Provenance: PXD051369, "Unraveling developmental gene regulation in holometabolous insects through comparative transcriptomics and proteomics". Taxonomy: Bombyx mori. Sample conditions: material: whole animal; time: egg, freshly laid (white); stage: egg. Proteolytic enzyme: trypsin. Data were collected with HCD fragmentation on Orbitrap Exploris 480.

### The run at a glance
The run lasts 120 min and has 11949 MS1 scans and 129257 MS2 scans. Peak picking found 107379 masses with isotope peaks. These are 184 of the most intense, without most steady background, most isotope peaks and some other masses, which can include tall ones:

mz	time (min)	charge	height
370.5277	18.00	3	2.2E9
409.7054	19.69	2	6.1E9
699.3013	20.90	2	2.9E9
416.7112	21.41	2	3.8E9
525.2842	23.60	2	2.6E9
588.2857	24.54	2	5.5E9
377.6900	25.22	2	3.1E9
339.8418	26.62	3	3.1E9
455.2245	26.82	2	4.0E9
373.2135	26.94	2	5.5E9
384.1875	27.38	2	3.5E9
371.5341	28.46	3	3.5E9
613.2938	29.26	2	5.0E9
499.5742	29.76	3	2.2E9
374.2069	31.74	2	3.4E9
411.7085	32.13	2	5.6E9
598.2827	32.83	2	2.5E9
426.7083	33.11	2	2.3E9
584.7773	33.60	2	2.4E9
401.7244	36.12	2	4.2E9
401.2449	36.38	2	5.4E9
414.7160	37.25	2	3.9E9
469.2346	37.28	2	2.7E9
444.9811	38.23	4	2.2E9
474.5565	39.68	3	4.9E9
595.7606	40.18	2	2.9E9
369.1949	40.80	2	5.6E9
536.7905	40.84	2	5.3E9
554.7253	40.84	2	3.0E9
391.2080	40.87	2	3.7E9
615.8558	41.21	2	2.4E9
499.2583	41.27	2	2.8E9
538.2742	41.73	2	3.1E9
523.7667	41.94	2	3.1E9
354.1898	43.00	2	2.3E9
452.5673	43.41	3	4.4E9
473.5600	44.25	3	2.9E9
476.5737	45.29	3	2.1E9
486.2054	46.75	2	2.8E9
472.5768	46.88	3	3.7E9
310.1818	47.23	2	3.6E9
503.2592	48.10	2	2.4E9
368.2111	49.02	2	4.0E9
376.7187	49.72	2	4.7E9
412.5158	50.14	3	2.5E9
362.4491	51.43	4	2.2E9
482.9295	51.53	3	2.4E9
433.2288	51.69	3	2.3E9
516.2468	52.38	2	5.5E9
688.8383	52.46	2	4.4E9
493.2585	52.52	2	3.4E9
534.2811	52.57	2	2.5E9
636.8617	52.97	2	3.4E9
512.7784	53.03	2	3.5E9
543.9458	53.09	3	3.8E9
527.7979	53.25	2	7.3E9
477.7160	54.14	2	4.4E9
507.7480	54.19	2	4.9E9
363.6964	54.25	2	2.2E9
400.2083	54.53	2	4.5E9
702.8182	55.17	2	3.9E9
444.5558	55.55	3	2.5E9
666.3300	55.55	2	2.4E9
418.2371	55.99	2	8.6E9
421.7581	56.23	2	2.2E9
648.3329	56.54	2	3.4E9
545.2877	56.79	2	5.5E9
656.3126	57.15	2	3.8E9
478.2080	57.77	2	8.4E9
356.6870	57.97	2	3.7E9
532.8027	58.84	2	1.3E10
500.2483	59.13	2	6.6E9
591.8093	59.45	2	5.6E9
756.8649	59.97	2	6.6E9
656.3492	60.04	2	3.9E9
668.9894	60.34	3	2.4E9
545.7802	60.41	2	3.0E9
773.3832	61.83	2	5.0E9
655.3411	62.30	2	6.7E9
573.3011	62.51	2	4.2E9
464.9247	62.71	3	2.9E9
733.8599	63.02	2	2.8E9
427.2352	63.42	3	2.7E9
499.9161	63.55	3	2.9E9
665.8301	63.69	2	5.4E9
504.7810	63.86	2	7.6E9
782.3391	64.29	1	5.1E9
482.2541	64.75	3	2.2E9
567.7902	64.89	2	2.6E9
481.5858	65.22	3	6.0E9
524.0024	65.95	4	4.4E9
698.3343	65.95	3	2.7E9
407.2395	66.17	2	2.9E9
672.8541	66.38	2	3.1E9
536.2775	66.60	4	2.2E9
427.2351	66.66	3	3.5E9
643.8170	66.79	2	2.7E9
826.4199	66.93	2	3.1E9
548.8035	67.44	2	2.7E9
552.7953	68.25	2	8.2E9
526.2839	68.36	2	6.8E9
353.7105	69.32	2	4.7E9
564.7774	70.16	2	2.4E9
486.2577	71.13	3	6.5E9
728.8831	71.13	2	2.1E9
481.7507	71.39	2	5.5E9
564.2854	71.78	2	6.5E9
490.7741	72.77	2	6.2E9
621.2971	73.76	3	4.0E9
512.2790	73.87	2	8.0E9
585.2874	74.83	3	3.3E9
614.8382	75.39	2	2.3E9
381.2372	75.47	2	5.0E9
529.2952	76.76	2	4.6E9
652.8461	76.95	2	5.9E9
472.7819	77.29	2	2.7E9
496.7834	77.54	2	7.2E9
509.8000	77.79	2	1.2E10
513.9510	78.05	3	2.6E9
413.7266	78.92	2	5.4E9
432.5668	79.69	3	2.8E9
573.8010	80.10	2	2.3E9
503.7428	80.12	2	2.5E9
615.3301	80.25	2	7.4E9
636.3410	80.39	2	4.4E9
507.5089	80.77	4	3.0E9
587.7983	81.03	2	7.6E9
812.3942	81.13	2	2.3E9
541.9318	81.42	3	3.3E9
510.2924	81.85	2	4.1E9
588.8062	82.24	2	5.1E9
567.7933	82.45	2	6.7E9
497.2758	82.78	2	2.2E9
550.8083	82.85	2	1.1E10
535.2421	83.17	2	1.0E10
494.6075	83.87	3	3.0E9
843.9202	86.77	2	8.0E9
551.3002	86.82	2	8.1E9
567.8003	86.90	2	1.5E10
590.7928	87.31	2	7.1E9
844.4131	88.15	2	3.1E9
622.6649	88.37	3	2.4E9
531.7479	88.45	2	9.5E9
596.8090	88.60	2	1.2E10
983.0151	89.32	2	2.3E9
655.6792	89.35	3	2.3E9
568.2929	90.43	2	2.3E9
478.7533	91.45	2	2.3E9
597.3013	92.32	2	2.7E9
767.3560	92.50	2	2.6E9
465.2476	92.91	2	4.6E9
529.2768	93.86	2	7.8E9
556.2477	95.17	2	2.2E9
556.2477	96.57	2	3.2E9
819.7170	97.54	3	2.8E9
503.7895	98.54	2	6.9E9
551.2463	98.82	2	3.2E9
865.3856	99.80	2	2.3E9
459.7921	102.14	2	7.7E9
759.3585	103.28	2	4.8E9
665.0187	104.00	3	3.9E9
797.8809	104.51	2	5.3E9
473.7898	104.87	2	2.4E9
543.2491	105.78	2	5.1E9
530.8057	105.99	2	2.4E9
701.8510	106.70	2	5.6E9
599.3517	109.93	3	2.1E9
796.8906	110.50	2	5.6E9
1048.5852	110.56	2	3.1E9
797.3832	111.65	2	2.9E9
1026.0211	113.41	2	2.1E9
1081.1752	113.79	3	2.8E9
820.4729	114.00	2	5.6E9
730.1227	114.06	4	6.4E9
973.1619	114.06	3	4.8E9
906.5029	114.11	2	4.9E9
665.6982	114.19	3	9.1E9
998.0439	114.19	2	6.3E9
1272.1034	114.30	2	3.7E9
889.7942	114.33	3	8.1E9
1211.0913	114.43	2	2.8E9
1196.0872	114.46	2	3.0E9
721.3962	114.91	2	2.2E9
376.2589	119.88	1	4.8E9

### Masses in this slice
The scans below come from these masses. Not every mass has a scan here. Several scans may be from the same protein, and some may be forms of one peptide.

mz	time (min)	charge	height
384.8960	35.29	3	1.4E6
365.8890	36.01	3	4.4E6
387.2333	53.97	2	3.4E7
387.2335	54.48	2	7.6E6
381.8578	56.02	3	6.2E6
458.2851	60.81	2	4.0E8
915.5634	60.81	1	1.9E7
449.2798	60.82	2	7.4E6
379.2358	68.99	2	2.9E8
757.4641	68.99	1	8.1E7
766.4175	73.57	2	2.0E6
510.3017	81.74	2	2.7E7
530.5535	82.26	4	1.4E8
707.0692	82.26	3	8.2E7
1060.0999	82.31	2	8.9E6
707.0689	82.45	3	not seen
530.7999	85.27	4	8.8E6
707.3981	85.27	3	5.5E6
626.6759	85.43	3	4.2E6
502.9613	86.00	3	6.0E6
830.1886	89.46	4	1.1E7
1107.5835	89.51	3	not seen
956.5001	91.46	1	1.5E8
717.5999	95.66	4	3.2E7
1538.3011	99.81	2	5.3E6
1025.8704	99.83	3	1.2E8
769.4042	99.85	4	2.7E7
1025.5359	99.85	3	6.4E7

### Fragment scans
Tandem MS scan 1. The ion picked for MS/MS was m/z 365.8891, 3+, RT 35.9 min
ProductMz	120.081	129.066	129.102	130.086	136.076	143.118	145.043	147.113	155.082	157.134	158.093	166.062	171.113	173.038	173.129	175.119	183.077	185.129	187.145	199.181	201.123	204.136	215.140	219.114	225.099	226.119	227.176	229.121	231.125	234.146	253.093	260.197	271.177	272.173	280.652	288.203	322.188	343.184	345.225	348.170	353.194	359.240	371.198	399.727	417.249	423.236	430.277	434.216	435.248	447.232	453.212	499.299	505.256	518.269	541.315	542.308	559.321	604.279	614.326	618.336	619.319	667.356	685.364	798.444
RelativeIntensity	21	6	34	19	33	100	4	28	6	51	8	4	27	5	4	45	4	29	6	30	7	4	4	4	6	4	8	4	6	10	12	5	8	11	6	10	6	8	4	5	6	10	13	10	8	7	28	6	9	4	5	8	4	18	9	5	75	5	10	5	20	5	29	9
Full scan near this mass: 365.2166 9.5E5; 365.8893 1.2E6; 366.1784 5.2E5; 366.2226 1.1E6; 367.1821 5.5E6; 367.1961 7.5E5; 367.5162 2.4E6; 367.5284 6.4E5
Labelled peaks: 129.102 is y1-H2O | 130.086 is y1-NH3 | 147.113 is y1 | 199.181 is a2 | 227.176 is b2 | 234.146 is y2 | 343.184 is y6 2+ | 353.194 is y3-H2O | 399.727 is y7 2+ | 435.248 is y8 2+ | 499.299 is y4 | 614.326 is y5 | 667.356 is y6-H2O | 685.364 is y6 | 798.444 is y7
Peptide matches: {"LLALADKHSK": 0.99}

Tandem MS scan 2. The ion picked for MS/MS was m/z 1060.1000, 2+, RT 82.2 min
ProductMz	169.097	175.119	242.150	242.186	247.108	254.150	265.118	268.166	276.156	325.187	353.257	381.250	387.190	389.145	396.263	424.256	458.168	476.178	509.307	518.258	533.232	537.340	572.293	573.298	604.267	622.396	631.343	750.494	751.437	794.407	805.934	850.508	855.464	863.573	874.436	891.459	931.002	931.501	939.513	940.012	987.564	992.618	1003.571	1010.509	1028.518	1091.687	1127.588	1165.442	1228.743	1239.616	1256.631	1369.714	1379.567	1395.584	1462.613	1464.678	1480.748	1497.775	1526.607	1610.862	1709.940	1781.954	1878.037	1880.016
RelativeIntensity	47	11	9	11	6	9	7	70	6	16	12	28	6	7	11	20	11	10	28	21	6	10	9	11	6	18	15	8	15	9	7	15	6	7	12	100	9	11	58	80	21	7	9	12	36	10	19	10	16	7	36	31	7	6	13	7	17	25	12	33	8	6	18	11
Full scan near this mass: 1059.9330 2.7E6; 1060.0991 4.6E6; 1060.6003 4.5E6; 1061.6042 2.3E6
Labelled peaks: 169.097 is int. PA | 242.150 is int. LQ | 242.186 is b2 | 268.166 is int. PAV | 276.156 is y2 | 381.250 is int. PAVL | 387.190 is y3-NH3 | 396.263 is int. KPAV | 509.307 is int. PAVLQ | 518.258 is y4 | 537.340 is b10-H2O 2+ | 622.396 is int. PAVLQI | 631.343 is y5 | 750.494 is b7 | 794.407 is y6 | 805.934 is y13 2+ | 855.464 is y14 2+ | 863.573 is b8 | 874.436 is y7-NH3 | 891.459 is y7 | 931.002 is y16-NH3 2+ | 931.501 is y16-NH3 2+ 13C | 939.513 is y16 2+ | 940.012 is y16 2+ 13C | 992.618 is b9 | 1010.509 is y8-H2O | 1028.518 is y8 | 1091.687 is b10 | 1127.588 is y9 | 1228.743 is b11 | 1239.616 is y10-NH3 | 1256.631 is y10 | 1369.714 is y11 | 1480.748 is y12-NH3 | 1497.775 is y12 | 1610.862 is y13 | 1709.940 is y14
Peptide matches: {"IKPAVLQIEVHPYLNQEK": 0.99}

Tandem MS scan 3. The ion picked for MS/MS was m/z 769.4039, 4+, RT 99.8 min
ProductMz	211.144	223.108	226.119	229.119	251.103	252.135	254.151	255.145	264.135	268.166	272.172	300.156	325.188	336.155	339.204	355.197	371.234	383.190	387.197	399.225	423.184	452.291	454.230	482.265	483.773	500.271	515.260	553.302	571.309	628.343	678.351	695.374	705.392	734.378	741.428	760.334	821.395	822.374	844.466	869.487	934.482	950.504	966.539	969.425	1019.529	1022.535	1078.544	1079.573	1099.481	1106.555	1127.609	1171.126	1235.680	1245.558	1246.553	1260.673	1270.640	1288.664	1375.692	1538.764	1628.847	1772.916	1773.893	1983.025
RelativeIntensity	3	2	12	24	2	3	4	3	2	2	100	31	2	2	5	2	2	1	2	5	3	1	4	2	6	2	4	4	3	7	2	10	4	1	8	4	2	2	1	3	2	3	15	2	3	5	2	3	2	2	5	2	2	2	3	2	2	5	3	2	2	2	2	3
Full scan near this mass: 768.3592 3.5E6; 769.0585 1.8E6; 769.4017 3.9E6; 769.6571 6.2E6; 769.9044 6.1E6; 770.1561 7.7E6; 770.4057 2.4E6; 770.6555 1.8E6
Labelled peaks: 211.144 is int. PL | 223.108 is int. YS-CO | 226.119 is int. PQ | 229.119 is b2 | 251.103 is int. YS | 255.145 is y2-NH3 | 268.166 is int. PLG | 272.172 is y2 | 300.156 is b3 | 336.155 is int. TAY | 339.204 is int. PQL | 355.197 is int. SPLG | 387.197 is y3 | 399.225 is b4 | 452.291 is int. PQLL | 454.230 is int. LQDP | 482.265 is b5-H2O | 483.773 is y8 2+ | 500.271 is b5 | 515.260 is y4 | 553.302 is b6-H2O | 571.309 is b6 | 628.343 is y5 | 695.374 is int. PQLLQD | 734.378 is b7 | 741.428 is y6 | 844.466 is y16 2+ | 869.487 is y7 | 950.504 is y18 2+ | 966.539 is y8 | 1019.529 is b21 2+ | 1022.535 is y20 2+ | 1127.609 is y22 2+ | 1171.126 is y23 2+ | 1235.680 is y11
Peptide matches: {"DIAVTAYSPLGSPDRPGAAPTAPQLLQDPR": 0.99}

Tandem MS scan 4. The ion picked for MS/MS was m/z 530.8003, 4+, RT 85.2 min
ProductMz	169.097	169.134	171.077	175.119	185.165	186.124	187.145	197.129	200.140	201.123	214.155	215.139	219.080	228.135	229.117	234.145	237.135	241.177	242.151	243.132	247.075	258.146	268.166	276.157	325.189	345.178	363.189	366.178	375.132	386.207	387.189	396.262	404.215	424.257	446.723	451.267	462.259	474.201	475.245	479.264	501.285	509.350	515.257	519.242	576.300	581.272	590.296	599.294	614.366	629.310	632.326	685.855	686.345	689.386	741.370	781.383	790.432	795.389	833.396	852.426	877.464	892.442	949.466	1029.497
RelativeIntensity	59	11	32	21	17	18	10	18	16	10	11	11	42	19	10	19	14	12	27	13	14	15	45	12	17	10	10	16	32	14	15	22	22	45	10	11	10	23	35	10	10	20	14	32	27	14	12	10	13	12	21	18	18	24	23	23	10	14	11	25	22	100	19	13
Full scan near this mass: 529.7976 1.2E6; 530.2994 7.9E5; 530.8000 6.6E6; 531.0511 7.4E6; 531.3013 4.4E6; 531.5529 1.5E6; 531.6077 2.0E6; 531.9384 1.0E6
Relative to scan 2, this peptide measures about 0.99 Da heavier. Shared peaks include scan 2's y2. Moved by the same mass: that scan's y4 to 519.242, y5 to 632.326, y6 to 795.389, y7 to 892.442, y8 to 1029.497.
Labelled peaks: 197.129 is b4-NH3 2+ | 258.146 is y2-H2O | 268.166 is int. PAV | 276.157 is y2 | 366.178 is int. EVH | 386.207 is y3-H2O | 387.189 is y3-NH3 | 396.262 is int. KPAV | 404.215 is y3 | 446.723 is y7 2+ | 479.264 is int. IEVH | 509.350 is b5 | 515.257 is y8 2+ | 519.242 is y4 | 629.310 is y10 2+ | 632.326 is y5 | 685.855 is y11 2+ | 741.370 is y12-NH3 2+ | 795.389 is y6 | 892.442 is y7 | 1029.497 is y8
Peptide matches: {"IKPAVLQIEVHPYLN[+0.9840]QEK": 0.99}

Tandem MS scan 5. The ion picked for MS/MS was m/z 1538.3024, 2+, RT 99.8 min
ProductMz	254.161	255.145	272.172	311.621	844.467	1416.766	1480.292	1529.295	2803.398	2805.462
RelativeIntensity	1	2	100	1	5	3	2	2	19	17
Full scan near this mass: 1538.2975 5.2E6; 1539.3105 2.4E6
Labelled peaks: 254.161 is y2-H2O | 255.145 is y2-NH3 | 272.172 is y2 | 844.467 is y16 2+ | 1416.766 is y14-H2O | 1480.292 is y29 2+ | 1529.295 is prec-NH3 2+ | 2803.398 is b28
Peptide matches: {"DIAVTAYSPLGSPDRPGAAPTAPQLLQDPR isolated at M+1": 0.60}

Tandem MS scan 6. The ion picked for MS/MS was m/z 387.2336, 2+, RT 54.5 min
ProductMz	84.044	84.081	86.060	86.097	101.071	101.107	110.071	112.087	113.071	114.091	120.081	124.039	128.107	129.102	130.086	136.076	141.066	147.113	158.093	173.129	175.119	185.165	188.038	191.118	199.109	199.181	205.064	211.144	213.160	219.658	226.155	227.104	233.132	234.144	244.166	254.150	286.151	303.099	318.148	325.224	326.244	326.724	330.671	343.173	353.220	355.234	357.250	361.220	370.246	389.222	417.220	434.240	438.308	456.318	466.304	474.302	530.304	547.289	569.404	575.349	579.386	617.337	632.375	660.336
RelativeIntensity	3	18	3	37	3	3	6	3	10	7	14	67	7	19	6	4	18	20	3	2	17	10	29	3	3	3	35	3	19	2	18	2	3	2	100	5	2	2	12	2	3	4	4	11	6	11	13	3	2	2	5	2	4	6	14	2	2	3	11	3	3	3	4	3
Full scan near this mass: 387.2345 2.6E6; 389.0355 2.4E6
Labelled peaks: 84.081 is Imm-K-NH3 | 86.097 is Imm-L/I | 101.107 is Imm-K | 129.102 is y1-H2O | 130.086 is y1-NH3 | 141.066 is b2-CH4SO | 147.113 is y1 | 205.064 is b2 | 226.155 is y2-H2O | 244.166 is y2 | 254.150 is b3-CH4SO | 318.148 is b3 | 326.244 is int. IVI | 353.220 is b4-CH4SO | 355.234 is prec-CH4SO 2+ | 357.250 is y3 | 389.222 is a4 | 417.220 is b4 | 438.308 is y4-H2O | 456.318 is y4 | 466.304 is b5-CH4SO | 530.304 is b5 | 569.404 is y5
Peptide matches: {"GM[+15.9949]IVIPK": 0.99}

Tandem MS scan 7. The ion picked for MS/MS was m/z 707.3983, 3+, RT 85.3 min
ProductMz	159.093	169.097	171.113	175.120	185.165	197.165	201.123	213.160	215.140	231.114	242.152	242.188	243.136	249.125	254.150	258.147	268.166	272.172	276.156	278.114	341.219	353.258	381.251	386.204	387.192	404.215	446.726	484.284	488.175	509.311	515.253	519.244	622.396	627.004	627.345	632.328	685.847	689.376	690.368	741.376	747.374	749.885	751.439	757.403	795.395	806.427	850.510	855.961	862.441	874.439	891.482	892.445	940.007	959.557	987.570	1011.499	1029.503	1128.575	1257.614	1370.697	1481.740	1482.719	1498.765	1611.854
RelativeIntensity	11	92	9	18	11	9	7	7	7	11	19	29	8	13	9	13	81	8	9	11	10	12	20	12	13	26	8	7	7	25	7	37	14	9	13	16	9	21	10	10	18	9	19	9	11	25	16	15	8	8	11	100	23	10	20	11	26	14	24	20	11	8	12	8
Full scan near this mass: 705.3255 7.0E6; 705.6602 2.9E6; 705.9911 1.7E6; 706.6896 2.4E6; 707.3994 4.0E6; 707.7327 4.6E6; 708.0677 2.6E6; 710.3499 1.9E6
Same neutral mass as scan 4, in a different charge state and at about the same time. The peaks in common include that scan's y4, y5, y6, y7, y7 2+, y8, y8 2+ and y11 2+.
Labelled peaks: 169.097 is int. PA | 171.113 is int. AV | 185.165 is int. VL-CO | 213.160 is int. VL | 215.140 is int. IE-CO | 242.152 is int. LQ | 242.188 is b2 | 243.136 is int. IE | 258.147 is y2-H2O | 268.166 is int. PAV | 276.156 is y2 | 341.219 is int. VLQ | 381.251 is int. PAVL | 386.204 is y3-H2O | 387.192 is y3-NH3 | 404.215 is y3 | 446.726 is y7 2+ | 509.311 is int. PAVLQ | 515.253 is y8 2+ | 519.244 is y4 | 622.396 is int. PAVLQI | 627.004 is y16 3+ | 632.328 is y5 | 685.847 is y11 2+ | 741.376 is y12-NH3 2+ | 749.885 is y12 2+ | 795.395 is y6 | 806.427 is y13 2+ | 855.961 is y14 2+ | 874.439 is y7-H2O | 891.482 is y15 2+ | 892.445 is y7 | 940.007 is y16 2+ | 1011.499 is y8-H2O | 1029.503 is y8 | 1128.575 is y9 | 1257.614 is y10 | 1370.697 is y11 | 1481.740 is y12-NH3 | 1498.765 is y12 | 1611.854 is y13
Peptide matches: {"IKPAVLQIEVHPYLN[+0.9840]QEK": 0.99}

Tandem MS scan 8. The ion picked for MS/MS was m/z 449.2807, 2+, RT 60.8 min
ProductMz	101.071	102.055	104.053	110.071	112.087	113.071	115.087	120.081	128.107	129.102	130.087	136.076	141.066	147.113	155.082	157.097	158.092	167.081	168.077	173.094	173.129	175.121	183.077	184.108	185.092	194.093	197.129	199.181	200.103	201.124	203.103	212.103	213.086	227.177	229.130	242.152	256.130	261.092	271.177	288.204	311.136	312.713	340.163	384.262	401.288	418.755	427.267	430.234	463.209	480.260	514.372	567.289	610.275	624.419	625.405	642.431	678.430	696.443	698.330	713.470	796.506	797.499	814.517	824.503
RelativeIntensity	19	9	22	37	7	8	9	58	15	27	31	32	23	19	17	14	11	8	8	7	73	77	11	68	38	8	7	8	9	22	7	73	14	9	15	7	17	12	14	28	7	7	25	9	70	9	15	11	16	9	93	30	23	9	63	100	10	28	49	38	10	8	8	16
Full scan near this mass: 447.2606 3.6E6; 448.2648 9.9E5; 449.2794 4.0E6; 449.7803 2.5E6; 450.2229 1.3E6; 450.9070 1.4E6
Labelled peaks: 101.071 is Imm-Q | 112.087 is Imm-R-NH3 | 155.082 is int. TA-H2O | 157.097 is a2 | 158.092 is y1-NH3 | 167.081 is b2-H2O | 173.094 is int. TA | 175.121 is y1 | 185.092 is b2 | 199.181 is int. IL-CO | 200.103 is int. AQ | 227.177 is int. IL | 242.152 is int. QI | 256.130 is b3 | 271.177 is y2-NH3 | 288.204 is y2 | 384.262 is y3-NH3 | 401.288 is y3 | 514.372 is y4 | 625.405 is y5-NH3 | 642.431 is y5 | 696.443 is y6-NH3 | 713.470 is y6 | 796.506 is y7-H2O | 814.517 is y7
Peptide matches: {"T[-18.0106]TAQILIR": 0.50, "TT[-18.0106]AQILIR": 0.40}
These differ only in where the modification sits.

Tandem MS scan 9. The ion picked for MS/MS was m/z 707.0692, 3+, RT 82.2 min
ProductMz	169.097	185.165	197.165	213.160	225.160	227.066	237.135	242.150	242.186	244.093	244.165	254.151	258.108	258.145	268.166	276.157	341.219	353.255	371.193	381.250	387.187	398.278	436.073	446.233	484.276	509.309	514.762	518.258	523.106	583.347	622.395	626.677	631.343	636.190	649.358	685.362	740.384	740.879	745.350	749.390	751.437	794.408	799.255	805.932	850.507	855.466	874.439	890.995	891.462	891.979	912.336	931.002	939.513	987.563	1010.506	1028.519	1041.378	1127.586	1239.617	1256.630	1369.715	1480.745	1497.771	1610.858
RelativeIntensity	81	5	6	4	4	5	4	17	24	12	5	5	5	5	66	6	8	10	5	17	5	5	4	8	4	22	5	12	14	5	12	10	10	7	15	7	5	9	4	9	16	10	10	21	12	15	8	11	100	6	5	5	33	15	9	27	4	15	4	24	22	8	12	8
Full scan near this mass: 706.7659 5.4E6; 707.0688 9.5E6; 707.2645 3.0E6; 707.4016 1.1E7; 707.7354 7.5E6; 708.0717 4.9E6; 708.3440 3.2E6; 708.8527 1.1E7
Same neutral mass as scan 2, in a different charge state and at about the same time. The peaks in common include scan 2's y9, y10, y11, y12, y13, y13 2+, y14 2+ and y16 2+.
Labelled peaks: 169.097 is int. PA | 185.165 is int. VL-CO | 213.160 is int. VL | 225.160 is b2-NH3 | 237.135 is int. VH | 242.150 is int. LQ | 242.186 is b2 | 258.108 is int. QE | 258.145 is y2-H2O | 268.166 is int. PAV | 276.157 is y2 | 341.219 is int. VLQ | 371.193 is int. QIE | 381.250 is int. PAVL | 387.187 is y3-NH3 | 446.233 is y7 2+ | 484.276 is int. LQIE | 509.309 is int. PAVLQ | 514.762 is y8 2+ | 518.258 is y4 | 622.395 is int. PAVLQI | 626.677 is y16 3+ | 631.343 is y5 | 685.362 is y11 2+ | 740.384 is y12-H2O 2+ | 740.879 is y12-NH3 2+ | 745.350 is int. PYLNQE | 749.390 is y12 2+ | 794.408 is y6 | 805.932 is y13 2+ | 855.466 is y14 2+ | 874.439 is y7-NH3 | 891.462 is y7 | 931.002 is y16-NH3 2+ | 939.513 is y16 2+ | 1010.506 is y8-H2O | 1028.519 is y8 | 1127.586 is y9 | 1256.630 is y10 | 1369.715 is y11 | 1480.745 is y12-NH3 | 1497.771 is y12 | 1610.858 is y13
Peptide matches: {"IKPAVLQIEVHPYLNQEK": 0.99}

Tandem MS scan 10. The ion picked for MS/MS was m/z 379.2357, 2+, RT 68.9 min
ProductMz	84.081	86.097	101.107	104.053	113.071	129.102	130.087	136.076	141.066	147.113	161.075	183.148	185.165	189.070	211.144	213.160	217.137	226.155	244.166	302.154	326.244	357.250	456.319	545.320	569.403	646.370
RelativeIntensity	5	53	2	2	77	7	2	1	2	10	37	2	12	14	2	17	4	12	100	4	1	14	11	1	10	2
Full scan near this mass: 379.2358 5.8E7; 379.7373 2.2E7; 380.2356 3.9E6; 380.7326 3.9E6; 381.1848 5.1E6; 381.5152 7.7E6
Compared with scan 6, the neutral mass is about 16.00 Da lighter. Recurring here: that scan's y1, y2, y3, y4 and y5. Shifted by that mass: scan 6's b2 to 189.070, b3 to 302.154.
Labelled peaks: 84.081 is Imm-K-NH3 | 86.097 is Imm-L/I | 101.107 is Imm-K | 104.053 is Imm-M | 129.102 is y1-H2O | 130.087 is y1-NH3 | 147.113 is y1 | 161.075 is a2 | 183.148 is int. IP-CO | 185.165 is int. IV-CO | 189.070 is b2 | 211.144 is int. IP | 213.160 is int. IV | 226.155 is y2-H2O | 244.166 is y2 | 302.154 is b3 | 326.244 is int. IVI | 357.250 is y3 | 456.319 is y4 | 569.403 is y5
Peptide matches: {"GMIVIPK": 0.99}

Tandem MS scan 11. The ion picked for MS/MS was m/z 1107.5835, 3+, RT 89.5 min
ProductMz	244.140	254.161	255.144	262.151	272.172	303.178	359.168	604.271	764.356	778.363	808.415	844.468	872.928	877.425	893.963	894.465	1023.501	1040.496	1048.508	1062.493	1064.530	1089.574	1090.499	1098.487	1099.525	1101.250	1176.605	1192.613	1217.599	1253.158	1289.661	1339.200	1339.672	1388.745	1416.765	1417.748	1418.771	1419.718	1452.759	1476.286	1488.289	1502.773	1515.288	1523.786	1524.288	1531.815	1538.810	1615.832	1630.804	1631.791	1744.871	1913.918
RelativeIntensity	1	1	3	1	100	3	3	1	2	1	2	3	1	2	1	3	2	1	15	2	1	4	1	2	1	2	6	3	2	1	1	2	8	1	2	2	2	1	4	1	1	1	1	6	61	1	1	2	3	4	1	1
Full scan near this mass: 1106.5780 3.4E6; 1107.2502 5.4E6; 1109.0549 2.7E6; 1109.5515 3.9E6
Labelled peaks: 244.140 is b2 | 254.161 is y2-H2O | 255.144 is y2-NH3 | 272.172 is y2 | 359.168 is b3 | 844.468 is y16 2+ | 893.963 is b17 2+ | 894.465 is b17 2+ 13C | 1064.530 is b10 | 1176.605 is b24 2+ | 1416.765 is y14-H2O | 1417.748 is y14-NH3 | 1515.288 is b30-NH3 2+ | 1523.786 is b30 2+ | 1524.288 is b30 2+ 13C | 1531.815 is y15 | 1615.832 is y31 2+ | 1630.804 is b16
Peptide matches: {"SRDIAVTAYSPLGSPDRPGAAPTAPQLLQDPR isolated at M+3": 0.90}

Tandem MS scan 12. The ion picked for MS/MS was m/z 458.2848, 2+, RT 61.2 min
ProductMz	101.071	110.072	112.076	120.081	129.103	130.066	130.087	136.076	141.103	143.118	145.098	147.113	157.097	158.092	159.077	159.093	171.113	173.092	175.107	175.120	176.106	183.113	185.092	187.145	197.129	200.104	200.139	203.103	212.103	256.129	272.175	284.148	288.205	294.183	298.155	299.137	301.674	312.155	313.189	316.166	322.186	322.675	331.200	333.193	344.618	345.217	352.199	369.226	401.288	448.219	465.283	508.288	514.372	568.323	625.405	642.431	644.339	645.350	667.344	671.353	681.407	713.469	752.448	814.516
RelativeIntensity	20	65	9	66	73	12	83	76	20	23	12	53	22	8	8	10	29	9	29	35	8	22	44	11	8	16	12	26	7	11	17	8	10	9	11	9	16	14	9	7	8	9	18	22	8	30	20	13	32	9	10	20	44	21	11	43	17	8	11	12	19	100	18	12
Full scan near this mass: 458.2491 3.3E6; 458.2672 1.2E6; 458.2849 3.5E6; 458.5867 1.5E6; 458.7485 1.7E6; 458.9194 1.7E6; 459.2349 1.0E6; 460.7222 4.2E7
Labelled peaks: 101.071 is Imm-Q | 158.092 is y1-NH3 | 175.107 is a2 | 175.120 is y1 | 185.092 is b2-H2O | 203.103 is b2 | 256.129 is b3-H2O | 288.205 is y2 | 313.189 is int. AQI | 401.288 is y3 | 514.372 is y4 | 625.405 is y5-NH3 | 642.431 is y5 | 713.469 is y6 | 814.516 is y7
Peptide matches: {"TTAQILIR": 0.99}

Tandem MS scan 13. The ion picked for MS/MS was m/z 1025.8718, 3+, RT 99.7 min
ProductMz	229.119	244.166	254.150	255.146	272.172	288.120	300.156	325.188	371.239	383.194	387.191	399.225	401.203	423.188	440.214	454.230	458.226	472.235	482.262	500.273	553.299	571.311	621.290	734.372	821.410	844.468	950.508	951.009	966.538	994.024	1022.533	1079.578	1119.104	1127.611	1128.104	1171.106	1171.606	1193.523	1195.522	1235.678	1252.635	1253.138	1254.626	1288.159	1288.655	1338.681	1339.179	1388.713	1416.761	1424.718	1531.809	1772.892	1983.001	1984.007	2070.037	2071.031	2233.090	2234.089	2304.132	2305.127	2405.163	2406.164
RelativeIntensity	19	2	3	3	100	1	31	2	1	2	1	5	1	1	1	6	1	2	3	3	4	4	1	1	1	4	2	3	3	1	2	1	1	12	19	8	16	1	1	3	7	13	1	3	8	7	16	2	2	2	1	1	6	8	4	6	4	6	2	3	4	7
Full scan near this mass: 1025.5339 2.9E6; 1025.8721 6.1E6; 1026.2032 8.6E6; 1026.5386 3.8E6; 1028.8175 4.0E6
Labelled peaks: 229.119 is b2 | 255.146 is y2-NH3 | 272.172 is y2 | 300.156 is b3 | 399.225 is b4 | 423.188 is int. TAYS | 454.230 is int. LQDP | 482.262 is b5-H2O | 500.273 is b5 | 553.299 is b6-H2O | 571.311 is b6 | 734.372 is b7 | 821.410 is b8 | 844.468 is y16 2+ | 950.508 is y18 2+ | 951.009 is y18 2+ 13C | 966.538 is y8 | 994.024 is y19 2+ | 1022.533 is y20 2+ | 1127.611 is y22 2+ | 1128.104 is y22 2+ 13C | 1171.106 is y23 2+ | 1171.606 is y23 2+ 13C | 1235.678 is y11 | 1254.626 is b13-H2O | 1288.159 is y25 2+ | 1288.655 is y25 2+ 13C | 1338.681 is y26 2+ | 1339.179 is y26 2+ 13C | 1416.761 is y14-H2O | 1531.809 is y15
Peptide matches: {"DIAVTAYSPLGSPDRPGAAPTAPQLLQDPR isolated at M+1": 0.99}

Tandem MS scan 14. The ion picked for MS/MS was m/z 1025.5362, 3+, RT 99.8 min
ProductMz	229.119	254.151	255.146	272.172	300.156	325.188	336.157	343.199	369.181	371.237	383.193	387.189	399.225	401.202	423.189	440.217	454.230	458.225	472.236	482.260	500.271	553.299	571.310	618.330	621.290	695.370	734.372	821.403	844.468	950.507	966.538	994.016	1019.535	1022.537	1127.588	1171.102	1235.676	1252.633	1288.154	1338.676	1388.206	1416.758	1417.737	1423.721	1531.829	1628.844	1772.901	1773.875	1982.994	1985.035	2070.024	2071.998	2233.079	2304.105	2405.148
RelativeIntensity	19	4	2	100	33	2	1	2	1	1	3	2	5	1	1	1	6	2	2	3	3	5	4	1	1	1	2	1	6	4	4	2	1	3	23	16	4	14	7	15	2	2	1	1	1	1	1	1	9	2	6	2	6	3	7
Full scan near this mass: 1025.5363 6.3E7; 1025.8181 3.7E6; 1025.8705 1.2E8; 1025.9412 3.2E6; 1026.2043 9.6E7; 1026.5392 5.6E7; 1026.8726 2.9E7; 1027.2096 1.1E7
The same neutral mass as scan 3, at another charge and at about the same time. Recurring here: scan 3's y2, y8, y11, y16 2+, y18 2+, y20 2+, y22 2+ and y23 2+.
Labelled peaks: 229.119 is b2 | 255.146 is y2-NH3 | 272.172 is y2 | 300.156 is b3 | 336.157 is int. TAY | 343.199 is int. AVTA | 369.181 is y3-H2O | 399.225 is b4 | 423.189 is int. TAYS | 454.230 is int. LQDP | 482.260 is b5-H2O | 500.271 is b5 | 553.299 is b6-H2O | 571.310 is b6 | 618.330 is y11 2+ | 695.370 is int. PQLLQD | 734.372 is b7 | 821.403 is b8 | 844.468 is y16 2+ | 950.507 is y18 2+ | 966.538 is y8 | 994.016 is y19 2+ | 1019.535 is b21 2+ | 1022.537 is y20 2+ | 1127.588 is y22 2+ | 1171.102 is y23 2+ | 1235.676 is y11 | 1252.633 is y24 2+ | 1288.154 is y25 2+ | 1338.676 is y26 2+ | 1388.206 is y27 2+ | 1416.758 is y14-H2O | 1417.737 is y14-NH3 | 1423.721 is y28 2+ | 1531.829 is y15
Peptide matches: {"DIAVTAYSPLGSPDRPGAAPTAPQLLQDPR": 0.99}

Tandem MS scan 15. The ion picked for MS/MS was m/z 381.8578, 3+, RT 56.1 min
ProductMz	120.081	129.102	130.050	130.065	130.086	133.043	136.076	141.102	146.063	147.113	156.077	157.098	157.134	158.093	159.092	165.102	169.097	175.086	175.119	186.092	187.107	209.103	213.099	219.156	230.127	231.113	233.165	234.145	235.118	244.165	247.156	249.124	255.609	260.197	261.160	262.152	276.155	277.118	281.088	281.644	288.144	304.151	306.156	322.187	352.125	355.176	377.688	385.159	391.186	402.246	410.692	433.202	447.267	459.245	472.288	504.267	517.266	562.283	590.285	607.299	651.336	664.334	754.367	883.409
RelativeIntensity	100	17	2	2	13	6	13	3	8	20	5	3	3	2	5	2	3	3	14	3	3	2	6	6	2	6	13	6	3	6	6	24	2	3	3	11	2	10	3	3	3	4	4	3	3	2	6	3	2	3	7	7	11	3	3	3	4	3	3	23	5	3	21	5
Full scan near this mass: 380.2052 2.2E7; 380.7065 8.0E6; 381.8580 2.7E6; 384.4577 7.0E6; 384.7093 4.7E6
Labelled peaks: 120.081 is Imm-F | 133.043 is Imm-C(cam) | 158.093 is y1-NH3 | 175.119 is y1 | 233.165 is a2 | 249.124 is int. FE-CO | 261.160 is b2 | 262.152 is y2 | 277.118 is int. FE | 304.151 is y4 2+ | 377.688 is y5 2+ | 433.202 is b6-NH3 2+ | 447.267 is y3 | 607.299 is y4 | 754.367 is y5 | 883.409 is y6
Peptide matches: {"LFEFC[+57.0215]K[+57.0215]SR": 0.90}

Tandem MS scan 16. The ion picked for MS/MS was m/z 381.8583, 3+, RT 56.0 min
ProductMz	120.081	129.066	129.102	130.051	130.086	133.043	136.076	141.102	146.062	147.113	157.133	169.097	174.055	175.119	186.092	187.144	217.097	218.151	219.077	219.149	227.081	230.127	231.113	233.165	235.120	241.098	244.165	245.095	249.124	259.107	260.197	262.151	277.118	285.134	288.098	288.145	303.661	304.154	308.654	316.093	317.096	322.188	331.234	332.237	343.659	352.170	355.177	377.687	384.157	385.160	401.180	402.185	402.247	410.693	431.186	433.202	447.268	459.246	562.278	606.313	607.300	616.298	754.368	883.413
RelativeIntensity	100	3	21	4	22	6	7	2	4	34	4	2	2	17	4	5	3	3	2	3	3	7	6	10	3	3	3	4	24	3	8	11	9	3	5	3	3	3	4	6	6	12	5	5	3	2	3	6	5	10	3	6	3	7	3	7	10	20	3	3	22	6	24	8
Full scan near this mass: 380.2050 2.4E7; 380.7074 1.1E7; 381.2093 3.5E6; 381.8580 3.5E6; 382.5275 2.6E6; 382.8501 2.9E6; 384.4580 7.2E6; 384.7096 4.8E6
Same precursor as scan 15 and at about the same time. The peaks in common include scan 15's y1, y2, y3, y4, y4 2+, y5, y5 2+ and y6.
Labelled peaks: 120.081 is Imm-F | 133.043 is Imm-C(cam) | 175.119 is y1 | 233.165 is a2 | 262.151 is y2 | 304.154 is y4 2+ | 377.687 is y5 2+ | 433.202 is b6-NH3 2+ | 447.268 is y3 | 607.300 is y4 | 754.368 is y5 | 883.413 is y6
Peptide matches: {"LFEFC[+57.0215]K[+57.0215]SR": 0.90}

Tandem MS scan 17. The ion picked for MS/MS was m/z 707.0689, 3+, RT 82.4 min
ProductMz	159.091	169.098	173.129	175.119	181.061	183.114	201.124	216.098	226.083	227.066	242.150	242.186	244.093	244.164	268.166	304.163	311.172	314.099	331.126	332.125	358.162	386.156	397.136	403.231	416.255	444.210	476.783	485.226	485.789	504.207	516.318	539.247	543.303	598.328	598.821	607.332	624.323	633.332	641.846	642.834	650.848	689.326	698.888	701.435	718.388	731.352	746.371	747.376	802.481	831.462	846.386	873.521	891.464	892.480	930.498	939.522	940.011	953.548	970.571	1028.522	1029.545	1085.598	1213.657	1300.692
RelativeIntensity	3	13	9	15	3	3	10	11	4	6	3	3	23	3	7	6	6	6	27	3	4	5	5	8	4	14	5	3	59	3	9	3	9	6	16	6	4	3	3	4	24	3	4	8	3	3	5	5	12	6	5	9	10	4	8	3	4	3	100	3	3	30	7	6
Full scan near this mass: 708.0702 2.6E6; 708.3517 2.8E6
The same neutral mass as scan 2, at another charge and at about the same time. Shared peaks include that scan's b2, y7, y8 and y16 2+.
Labelled peaks: 242.186 is b2 | 891.464 is y7 | 930.498 is y16-H2O 2+ | 939.522 is y16 2+ | 1028.522 is y8
Peptide matches: {"IKPAVLQIEVHPYLNQEK": 0.60}

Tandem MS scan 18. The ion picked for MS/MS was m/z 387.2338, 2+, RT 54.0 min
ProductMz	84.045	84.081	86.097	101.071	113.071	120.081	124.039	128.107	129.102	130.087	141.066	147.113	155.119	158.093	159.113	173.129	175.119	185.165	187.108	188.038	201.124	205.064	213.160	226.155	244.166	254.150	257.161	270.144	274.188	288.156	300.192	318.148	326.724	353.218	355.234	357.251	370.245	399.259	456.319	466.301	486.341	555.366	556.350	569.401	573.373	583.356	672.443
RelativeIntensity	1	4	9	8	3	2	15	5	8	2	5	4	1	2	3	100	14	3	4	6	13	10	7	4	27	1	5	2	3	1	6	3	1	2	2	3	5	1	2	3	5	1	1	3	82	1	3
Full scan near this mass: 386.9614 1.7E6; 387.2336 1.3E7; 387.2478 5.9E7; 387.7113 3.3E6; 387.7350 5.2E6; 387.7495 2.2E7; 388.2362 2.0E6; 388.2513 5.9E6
Same precursor as scan 6. Recurring here: scan 6's b2, b3, y1, y2, y3, y4 and y5.
Labelled peaks: 84.081 is Imm-K-NH3 | 86.097 is Imm-L/I | 129.102 is y1-H2O | 130.087 is y1-NH3 | 141.066 is b2-CH4SO | 147.113 is y1 | 205.064 is b2 | 226.155 is y2-H2O | 244.166 is y2 | 254.150 is b3-CH4SO | 318.148 is b3 | 353.218 is b4-CH4SO | 355.234 is prec-CH4SO 2+ | 357.251 is y3 | 456.319 is y4 | 466.301 is b5-CH4SO | 569.401 is y5
Peptide matches: {"GM[+15.9949]IVIPK": 0.99}

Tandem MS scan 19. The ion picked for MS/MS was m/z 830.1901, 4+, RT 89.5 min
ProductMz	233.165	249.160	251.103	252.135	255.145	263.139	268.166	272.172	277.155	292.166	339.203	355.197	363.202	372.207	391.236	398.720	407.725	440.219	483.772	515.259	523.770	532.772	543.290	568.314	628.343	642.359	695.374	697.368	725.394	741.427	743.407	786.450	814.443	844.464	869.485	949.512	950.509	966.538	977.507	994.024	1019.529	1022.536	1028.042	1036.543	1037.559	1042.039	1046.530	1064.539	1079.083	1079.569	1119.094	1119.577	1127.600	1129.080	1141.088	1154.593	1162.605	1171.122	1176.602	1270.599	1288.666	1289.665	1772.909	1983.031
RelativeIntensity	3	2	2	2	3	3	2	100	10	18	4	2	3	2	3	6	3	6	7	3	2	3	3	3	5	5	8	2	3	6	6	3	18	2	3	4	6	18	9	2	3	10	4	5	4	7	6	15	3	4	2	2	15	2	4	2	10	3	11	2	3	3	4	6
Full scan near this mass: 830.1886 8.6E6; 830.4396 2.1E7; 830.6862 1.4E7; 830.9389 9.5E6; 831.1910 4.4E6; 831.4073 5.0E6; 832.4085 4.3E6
Against scan 14, the neutral mass is about 243.14 Da heavier. Shared peaks include that scan's y2, y8, y16 2+, y18 2+, y19 2+, y20 2+, y22 2+ and y23 2+. Moved by the same mass: scan 14's b3 to 543.290 (b5 here), b4 to 642.359 (b6 here), b5 to 743.407 (b7 here), b6 to 814.443 (b8 here), b7 to 977.507 (b9 here).
Labelled peaks: 251.103 is int. YS | 255.145 is y2-NH3 | 268.166 is int. PLG | 272.172 is y2 | 339.203 is int. PQL | 355.197 is int. SPLG | 363.202 is b7-H2O 2+ | 372.207 is b7 2+ | 398.720 is b8-H2O 2+ | 407.725 is b8 2+ | 483.772 is y8 2+ | 515.259 is y4 | 523.770 is b10-H2O 2+ | 532.772 is b10 2+ | 543.290 is b5 | 628.343 is y5 | 642.359 is b6 | 695.374 is int. PQLLQD | 725.394 is b7-H2O | 741.427 is y6 | 743.407 is b7 | 786.450 is a8 | 814.443 is b8 | 844.464 is y16 2+ | 869.485 is y7 | 949.512 is a9 | 950.509 is y18 2+ | 966.538 is y8 | 977.507 is b9 | 994.024 is y19 2+ | 1022.536 is y20 2+ | 1036.543 is a10 | 1042.039 is b21 2+ | 1046.530 is b10-H2O | 1064.539 is b10 | 1079.083 is y21 2+ | 1119.094 is y22-NH3 2+ | 1127.600 is y22 2+ | 1141.088 is b23 2+ | 1162.605 is y23-NH3 2+ | 1171.122 is y23 2+ | 1176.602 is b24 2+
Peptide matches: {"SRDIAVTAYSPLGSPDRPGAAPTAPQLLQDPR": 0.99}

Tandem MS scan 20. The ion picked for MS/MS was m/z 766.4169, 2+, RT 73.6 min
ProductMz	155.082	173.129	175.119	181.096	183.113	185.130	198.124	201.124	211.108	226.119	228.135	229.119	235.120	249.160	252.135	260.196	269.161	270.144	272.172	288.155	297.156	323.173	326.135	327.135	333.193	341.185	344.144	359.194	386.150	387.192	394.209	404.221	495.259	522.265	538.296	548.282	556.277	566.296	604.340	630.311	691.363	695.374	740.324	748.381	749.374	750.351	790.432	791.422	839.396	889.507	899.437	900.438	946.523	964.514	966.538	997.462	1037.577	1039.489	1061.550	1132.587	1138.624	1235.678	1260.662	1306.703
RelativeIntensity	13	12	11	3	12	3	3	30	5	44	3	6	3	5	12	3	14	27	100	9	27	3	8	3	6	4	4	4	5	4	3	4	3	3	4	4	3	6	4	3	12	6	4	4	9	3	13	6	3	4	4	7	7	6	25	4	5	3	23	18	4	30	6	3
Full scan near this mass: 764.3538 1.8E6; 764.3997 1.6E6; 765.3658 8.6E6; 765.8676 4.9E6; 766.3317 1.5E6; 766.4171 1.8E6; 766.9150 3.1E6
Relative to scan 3, the neutral mass is about 1542.77 Da lighter. Shared peaks include scan 3's y2, y8 and y11.
Labelled peaks: 155.082 is b2 | 175.119 is y1 | 198.124 is a3 | 226.119 is b3 | 252.135 is int. APT-H2O | 269.161 is a4 | 270.144 is int. APT | 272.172 is y2 | 297.156 is b4 | 341.185 is int. AAPT | 394.209 is b5 | 495.259 is b6 | 538.296 is a7 | 548.282 is b7-H2O | 566.296 is b7 | 695.374 is int. PQLLQD | 966.538 is y8 | 1037.577 is y9 | 1138.624 is y10 | 1235.678 is y11 | 1260.662 is b13 | 1306.703 is y12
Peptide matches: {"PGAAPTAPQLLQDPR": 0.99}

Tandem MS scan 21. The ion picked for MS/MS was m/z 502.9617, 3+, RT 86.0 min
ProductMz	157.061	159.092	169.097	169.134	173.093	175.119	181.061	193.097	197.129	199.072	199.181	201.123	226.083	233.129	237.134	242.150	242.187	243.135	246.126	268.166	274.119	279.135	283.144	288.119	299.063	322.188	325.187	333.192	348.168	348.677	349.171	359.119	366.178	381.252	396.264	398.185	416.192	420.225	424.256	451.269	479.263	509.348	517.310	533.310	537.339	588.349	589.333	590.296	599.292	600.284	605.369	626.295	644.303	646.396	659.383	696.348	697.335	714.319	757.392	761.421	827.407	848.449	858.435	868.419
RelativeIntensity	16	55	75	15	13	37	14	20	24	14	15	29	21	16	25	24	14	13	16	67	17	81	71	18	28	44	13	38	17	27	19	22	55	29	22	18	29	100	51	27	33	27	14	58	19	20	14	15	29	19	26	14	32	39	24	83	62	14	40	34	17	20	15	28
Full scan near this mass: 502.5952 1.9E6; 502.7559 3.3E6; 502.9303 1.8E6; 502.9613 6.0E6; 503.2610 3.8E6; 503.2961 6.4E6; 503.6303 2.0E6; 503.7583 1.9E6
Relative to scan 2, the neutral mass is about 612.32 Da lighter. Recurring here: that scan's b2. Moved by the same mass: that scan's y7 to 279.135 (y2 here), y8 to 416.192 (y3 here), y10 to 644.303 (y5 here), y11 to 757.392 (y6 here).
Labelled peaks: 197.129 is b4-NH3 2+ | 242.187 is b2 | 279.135 is y2 | 398.185 is y3-H2O | 416.192 is y3 | 509.348 is b5 | 537.339 is b10-H2O 2+ | 626.295 is y5-H2O | 644.303 is y5 | 757.392 is y6 | 868.419 is y7-NH3
Peptide matches: {"IKPAVLQIEVHPY": 0.99}

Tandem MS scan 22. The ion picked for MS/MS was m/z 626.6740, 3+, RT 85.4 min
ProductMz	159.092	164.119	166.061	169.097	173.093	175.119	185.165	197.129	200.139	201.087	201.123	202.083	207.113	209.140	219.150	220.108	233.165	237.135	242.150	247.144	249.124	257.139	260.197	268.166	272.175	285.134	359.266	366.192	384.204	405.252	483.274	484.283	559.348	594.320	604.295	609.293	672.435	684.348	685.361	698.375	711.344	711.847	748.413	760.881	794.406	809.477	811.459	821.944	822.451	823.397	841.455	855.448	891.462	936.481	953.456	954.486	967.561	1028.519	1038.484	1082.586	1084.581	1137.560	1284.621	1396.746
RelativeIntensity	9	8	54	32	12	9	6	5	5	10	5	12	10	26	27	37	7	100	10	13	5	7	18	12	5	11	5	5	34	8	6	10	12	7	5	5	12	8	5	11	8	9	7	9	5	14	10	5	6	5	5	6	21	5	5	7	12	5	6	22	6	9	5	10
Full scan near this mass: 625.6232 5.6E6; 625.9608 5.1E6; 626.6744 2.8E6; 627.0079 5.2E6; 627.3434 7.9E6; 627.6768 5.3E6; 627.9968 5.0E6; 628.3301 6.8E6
Compared with scan 2, the neutral mass is about 241.19 Da lighter. Recurring here: that scan's y6, y7 and y8.
Labelled peaks: 169.097 is b2 | 268.166 is b3 | 685.361 is y11 2+ | 794.406 is y6 | 891.462 is y7 | 1028.519 is y8
Peptide matches: {"PAVLQIEVHPYLNQEK": 0.80}

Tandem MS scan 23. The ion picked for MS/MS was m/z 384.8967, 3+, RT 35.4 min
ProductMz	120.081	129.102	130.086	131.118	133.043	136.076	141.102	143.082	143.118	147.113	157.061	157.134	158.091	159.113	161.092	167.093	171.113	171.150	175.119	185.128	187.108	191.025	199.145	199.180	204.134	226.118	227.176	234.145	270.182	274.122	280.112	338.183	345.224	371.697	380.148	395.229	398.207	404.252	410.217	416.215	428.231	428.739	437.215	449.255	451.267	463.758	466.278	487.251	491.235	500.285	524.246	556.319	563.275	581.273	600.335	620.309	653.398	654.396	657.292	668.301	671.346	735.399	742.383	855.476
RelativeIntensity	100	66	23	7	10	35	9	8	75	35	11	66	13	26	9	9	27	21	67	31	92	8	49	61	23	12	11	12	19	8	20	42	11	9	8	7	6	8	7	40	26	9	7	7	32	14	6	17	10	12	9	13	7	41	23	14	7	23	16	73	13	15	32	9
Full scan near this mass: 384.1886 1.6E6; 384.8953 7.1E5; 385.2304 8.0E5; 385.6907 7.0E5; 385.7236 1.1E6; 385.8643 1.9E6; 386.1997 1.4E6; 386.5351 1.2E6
Compared with scan 1, this peptide measures about 57.02 Da heavier. Shared peaks include that scan's b2, y1 and y2. Moved by the same mass, divided by the ion's charge: that scan's y4 to 556.319, y5 to 671.346, y6 to 742.383, y6 2+ to 371.697, y7 to 855.476.
Labelled peaks: 129.102 is y1-H2O | 130.086 is y1-NH3 | 147.113 is y1 | 199.180 is a2 | 227.176 is b2 | 234.145 is y2 | 371.697 is y6 2+ | 410.217 is y3-H2O | 428.231 is y3 | 451.267 is b8-H2O 2+ | 463.758 is y8 2+ | 556.319 is y4 | 671.346 is y5 | 742.383 is y6 | 855.476 is y7
Peptide matches: {"LLALADKH[+57.0215]SK": 0.70}

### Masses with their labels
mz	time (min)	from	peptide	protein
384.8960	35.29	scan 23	LLALADKH[+57.0215]SK (uncertain)	NADP-dependent oxidoreductase domain-containing protein (A0A8R2ALZ1), if the peptide is right
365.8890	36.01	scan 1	LLALADKHSK	NADP-dependent oxidoreductase domain-containing protein (A0A8R2ALZ1)
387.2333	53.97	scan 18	GM[+15.9949]IVIPK	NADP-dependent oxidoreductase domain-containing protein (A0A8R2ALZ1)
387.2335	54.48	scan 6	GM[+15.9949]IVIPK	NADP-dependent oxidoreductase domain-containing protein (A0A8R2ALZ1)
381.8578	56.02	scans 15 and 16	LFEFC[+57.0215]K[+57.0215]SR	NADP-dependent oxidoreductase domain-containing protein (A0A8R2ALZ1)
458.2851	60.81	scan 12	TTAQILIR	NADP-dependent oxidoreductase domain-containing protein (A0A8R2ALZ1)
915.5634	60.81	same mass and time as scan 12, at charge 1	TTAQILIR	NADP-dependent oxidoreductase domain-containing protein (A0A8R2ALZ1)
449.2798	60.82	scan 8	T[-18.0106]TAQILIR (site uncertain)	NADP-dependent oxidoreductase domain-containing protein (A0A8R2ALZ1)
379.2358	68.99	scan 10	GMIVIPK	NADP-dependent oxidoreductase domain-containing protein (A0A8R2ALZ1)
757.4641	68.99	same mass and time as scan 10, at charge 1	GMIVIPK	NADP-dependent oxidoreductase domain-containing protein (A0A8R2ALZ1)
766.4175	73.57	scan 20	PGAAPTAPQLLQDPR	NADP-dependent oxidoreductase domain-containing protein (A0A8R2ALZ1)
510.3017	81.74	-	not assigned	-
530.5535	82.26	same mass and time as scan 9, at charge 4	IKPAVLQIEVHPYLNQEK	NADP-dependent oxidoreductase domain-containing protein (A0A8R2ALZ1)
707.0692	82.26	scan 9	IKPAVLQIEVHPYLNQEK	NADP-dependent oxidoreductase domain-containing protein (A0A8R2ALZ1)
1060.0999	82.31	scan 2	IKPAVLQIEVHPYLNQEK	NADP-dependent oxidoreductase domain-containing protein (A0A8R2ALZ1)
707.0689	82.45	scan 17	IKPAVLQIEVHPYLNQEK (uncertain)	NADP-dependent oxidoreductase domain-containing protein (A0A8R2ALZ1), if the peptide is right
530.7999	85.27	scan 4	IKPAVLQIEVHPYLN[+0.9840]QEK	NADP-dependent oxidoreductase domain-containing protein (A0A8R2ALZ1)
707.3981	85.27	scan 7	IKPAVLQIEVHPYLN[+0.9840]QEK	NADP-dependent oxidoreductase domain-containing protein (A0A8R2ALZ1)
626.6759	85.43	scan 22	PAVLQIEVHPYLNQEK (uncertain)	NADP-dependent oxidoreductase domain-containing protein (A0A8R2ALZ1), if the peptide is right
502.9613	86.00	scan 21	IKPAVLQIEVHPY	NADP-dependent oxidoreductase domain-containing protein (A0A8R2ALZ1)
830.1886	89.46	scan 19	SRDIAVTAYSPLGSPDRPGAAPTAPQLLQDPR	NADP-dependent oxidoreductase domain-containing protein (A0A8R2ALZ1)
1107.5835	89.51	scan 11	SRDIAVTAYSPLGSPDRPGAAPTAPQLLQDPR isolated at M+3	NADP-dependent oxidoreductase domain-containing protein (A0A8R2ALZ1)
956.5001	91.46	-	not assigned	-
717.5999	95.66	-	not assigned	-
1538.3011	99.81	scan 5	DIAVTAYSPLGSPDRPGAAPTAPQLLQDPR isolated at M+1 (uncertain)	NADP-dependent oxidoreductase domain-containing protein (A0A8R2ALZ1), if the peptide is right
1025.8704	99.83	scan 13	DIAVTAYSPLGSPDRPGAAPTAPQLLQDPR isolated at M+1	NADP-dependent oxidoreductase domain-containing protein (A0A8R2ALZ1)
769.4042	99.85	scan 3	DIAVTAYSPLGSPDRPGAAPTAPQLLQDPR	NADP-dependent oxidoreductase domain-containing protein (A0A8R2ALZ1)
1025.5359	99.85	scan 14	DIAVTAYSPLGSPDRPGAAPTAPQLLQDPR	NADP-dependent oxidoreductase domain-containing protein (A0A8R2ALZ1)

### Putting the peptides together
- Scans 1, 2, 3, 4, 6, 7, 8, 9, 10, 11, 12, 13, 14, 15, 16, 18, 19, 20 and 21: 9 peptides of NADP-dependent oxidoreductase domain-containing protein (A0A8R2ALZ1). These scans cover residues 178-251 and 257-263 of its 315 residues. Scans 5, 17, 22 and 23 may belong here too.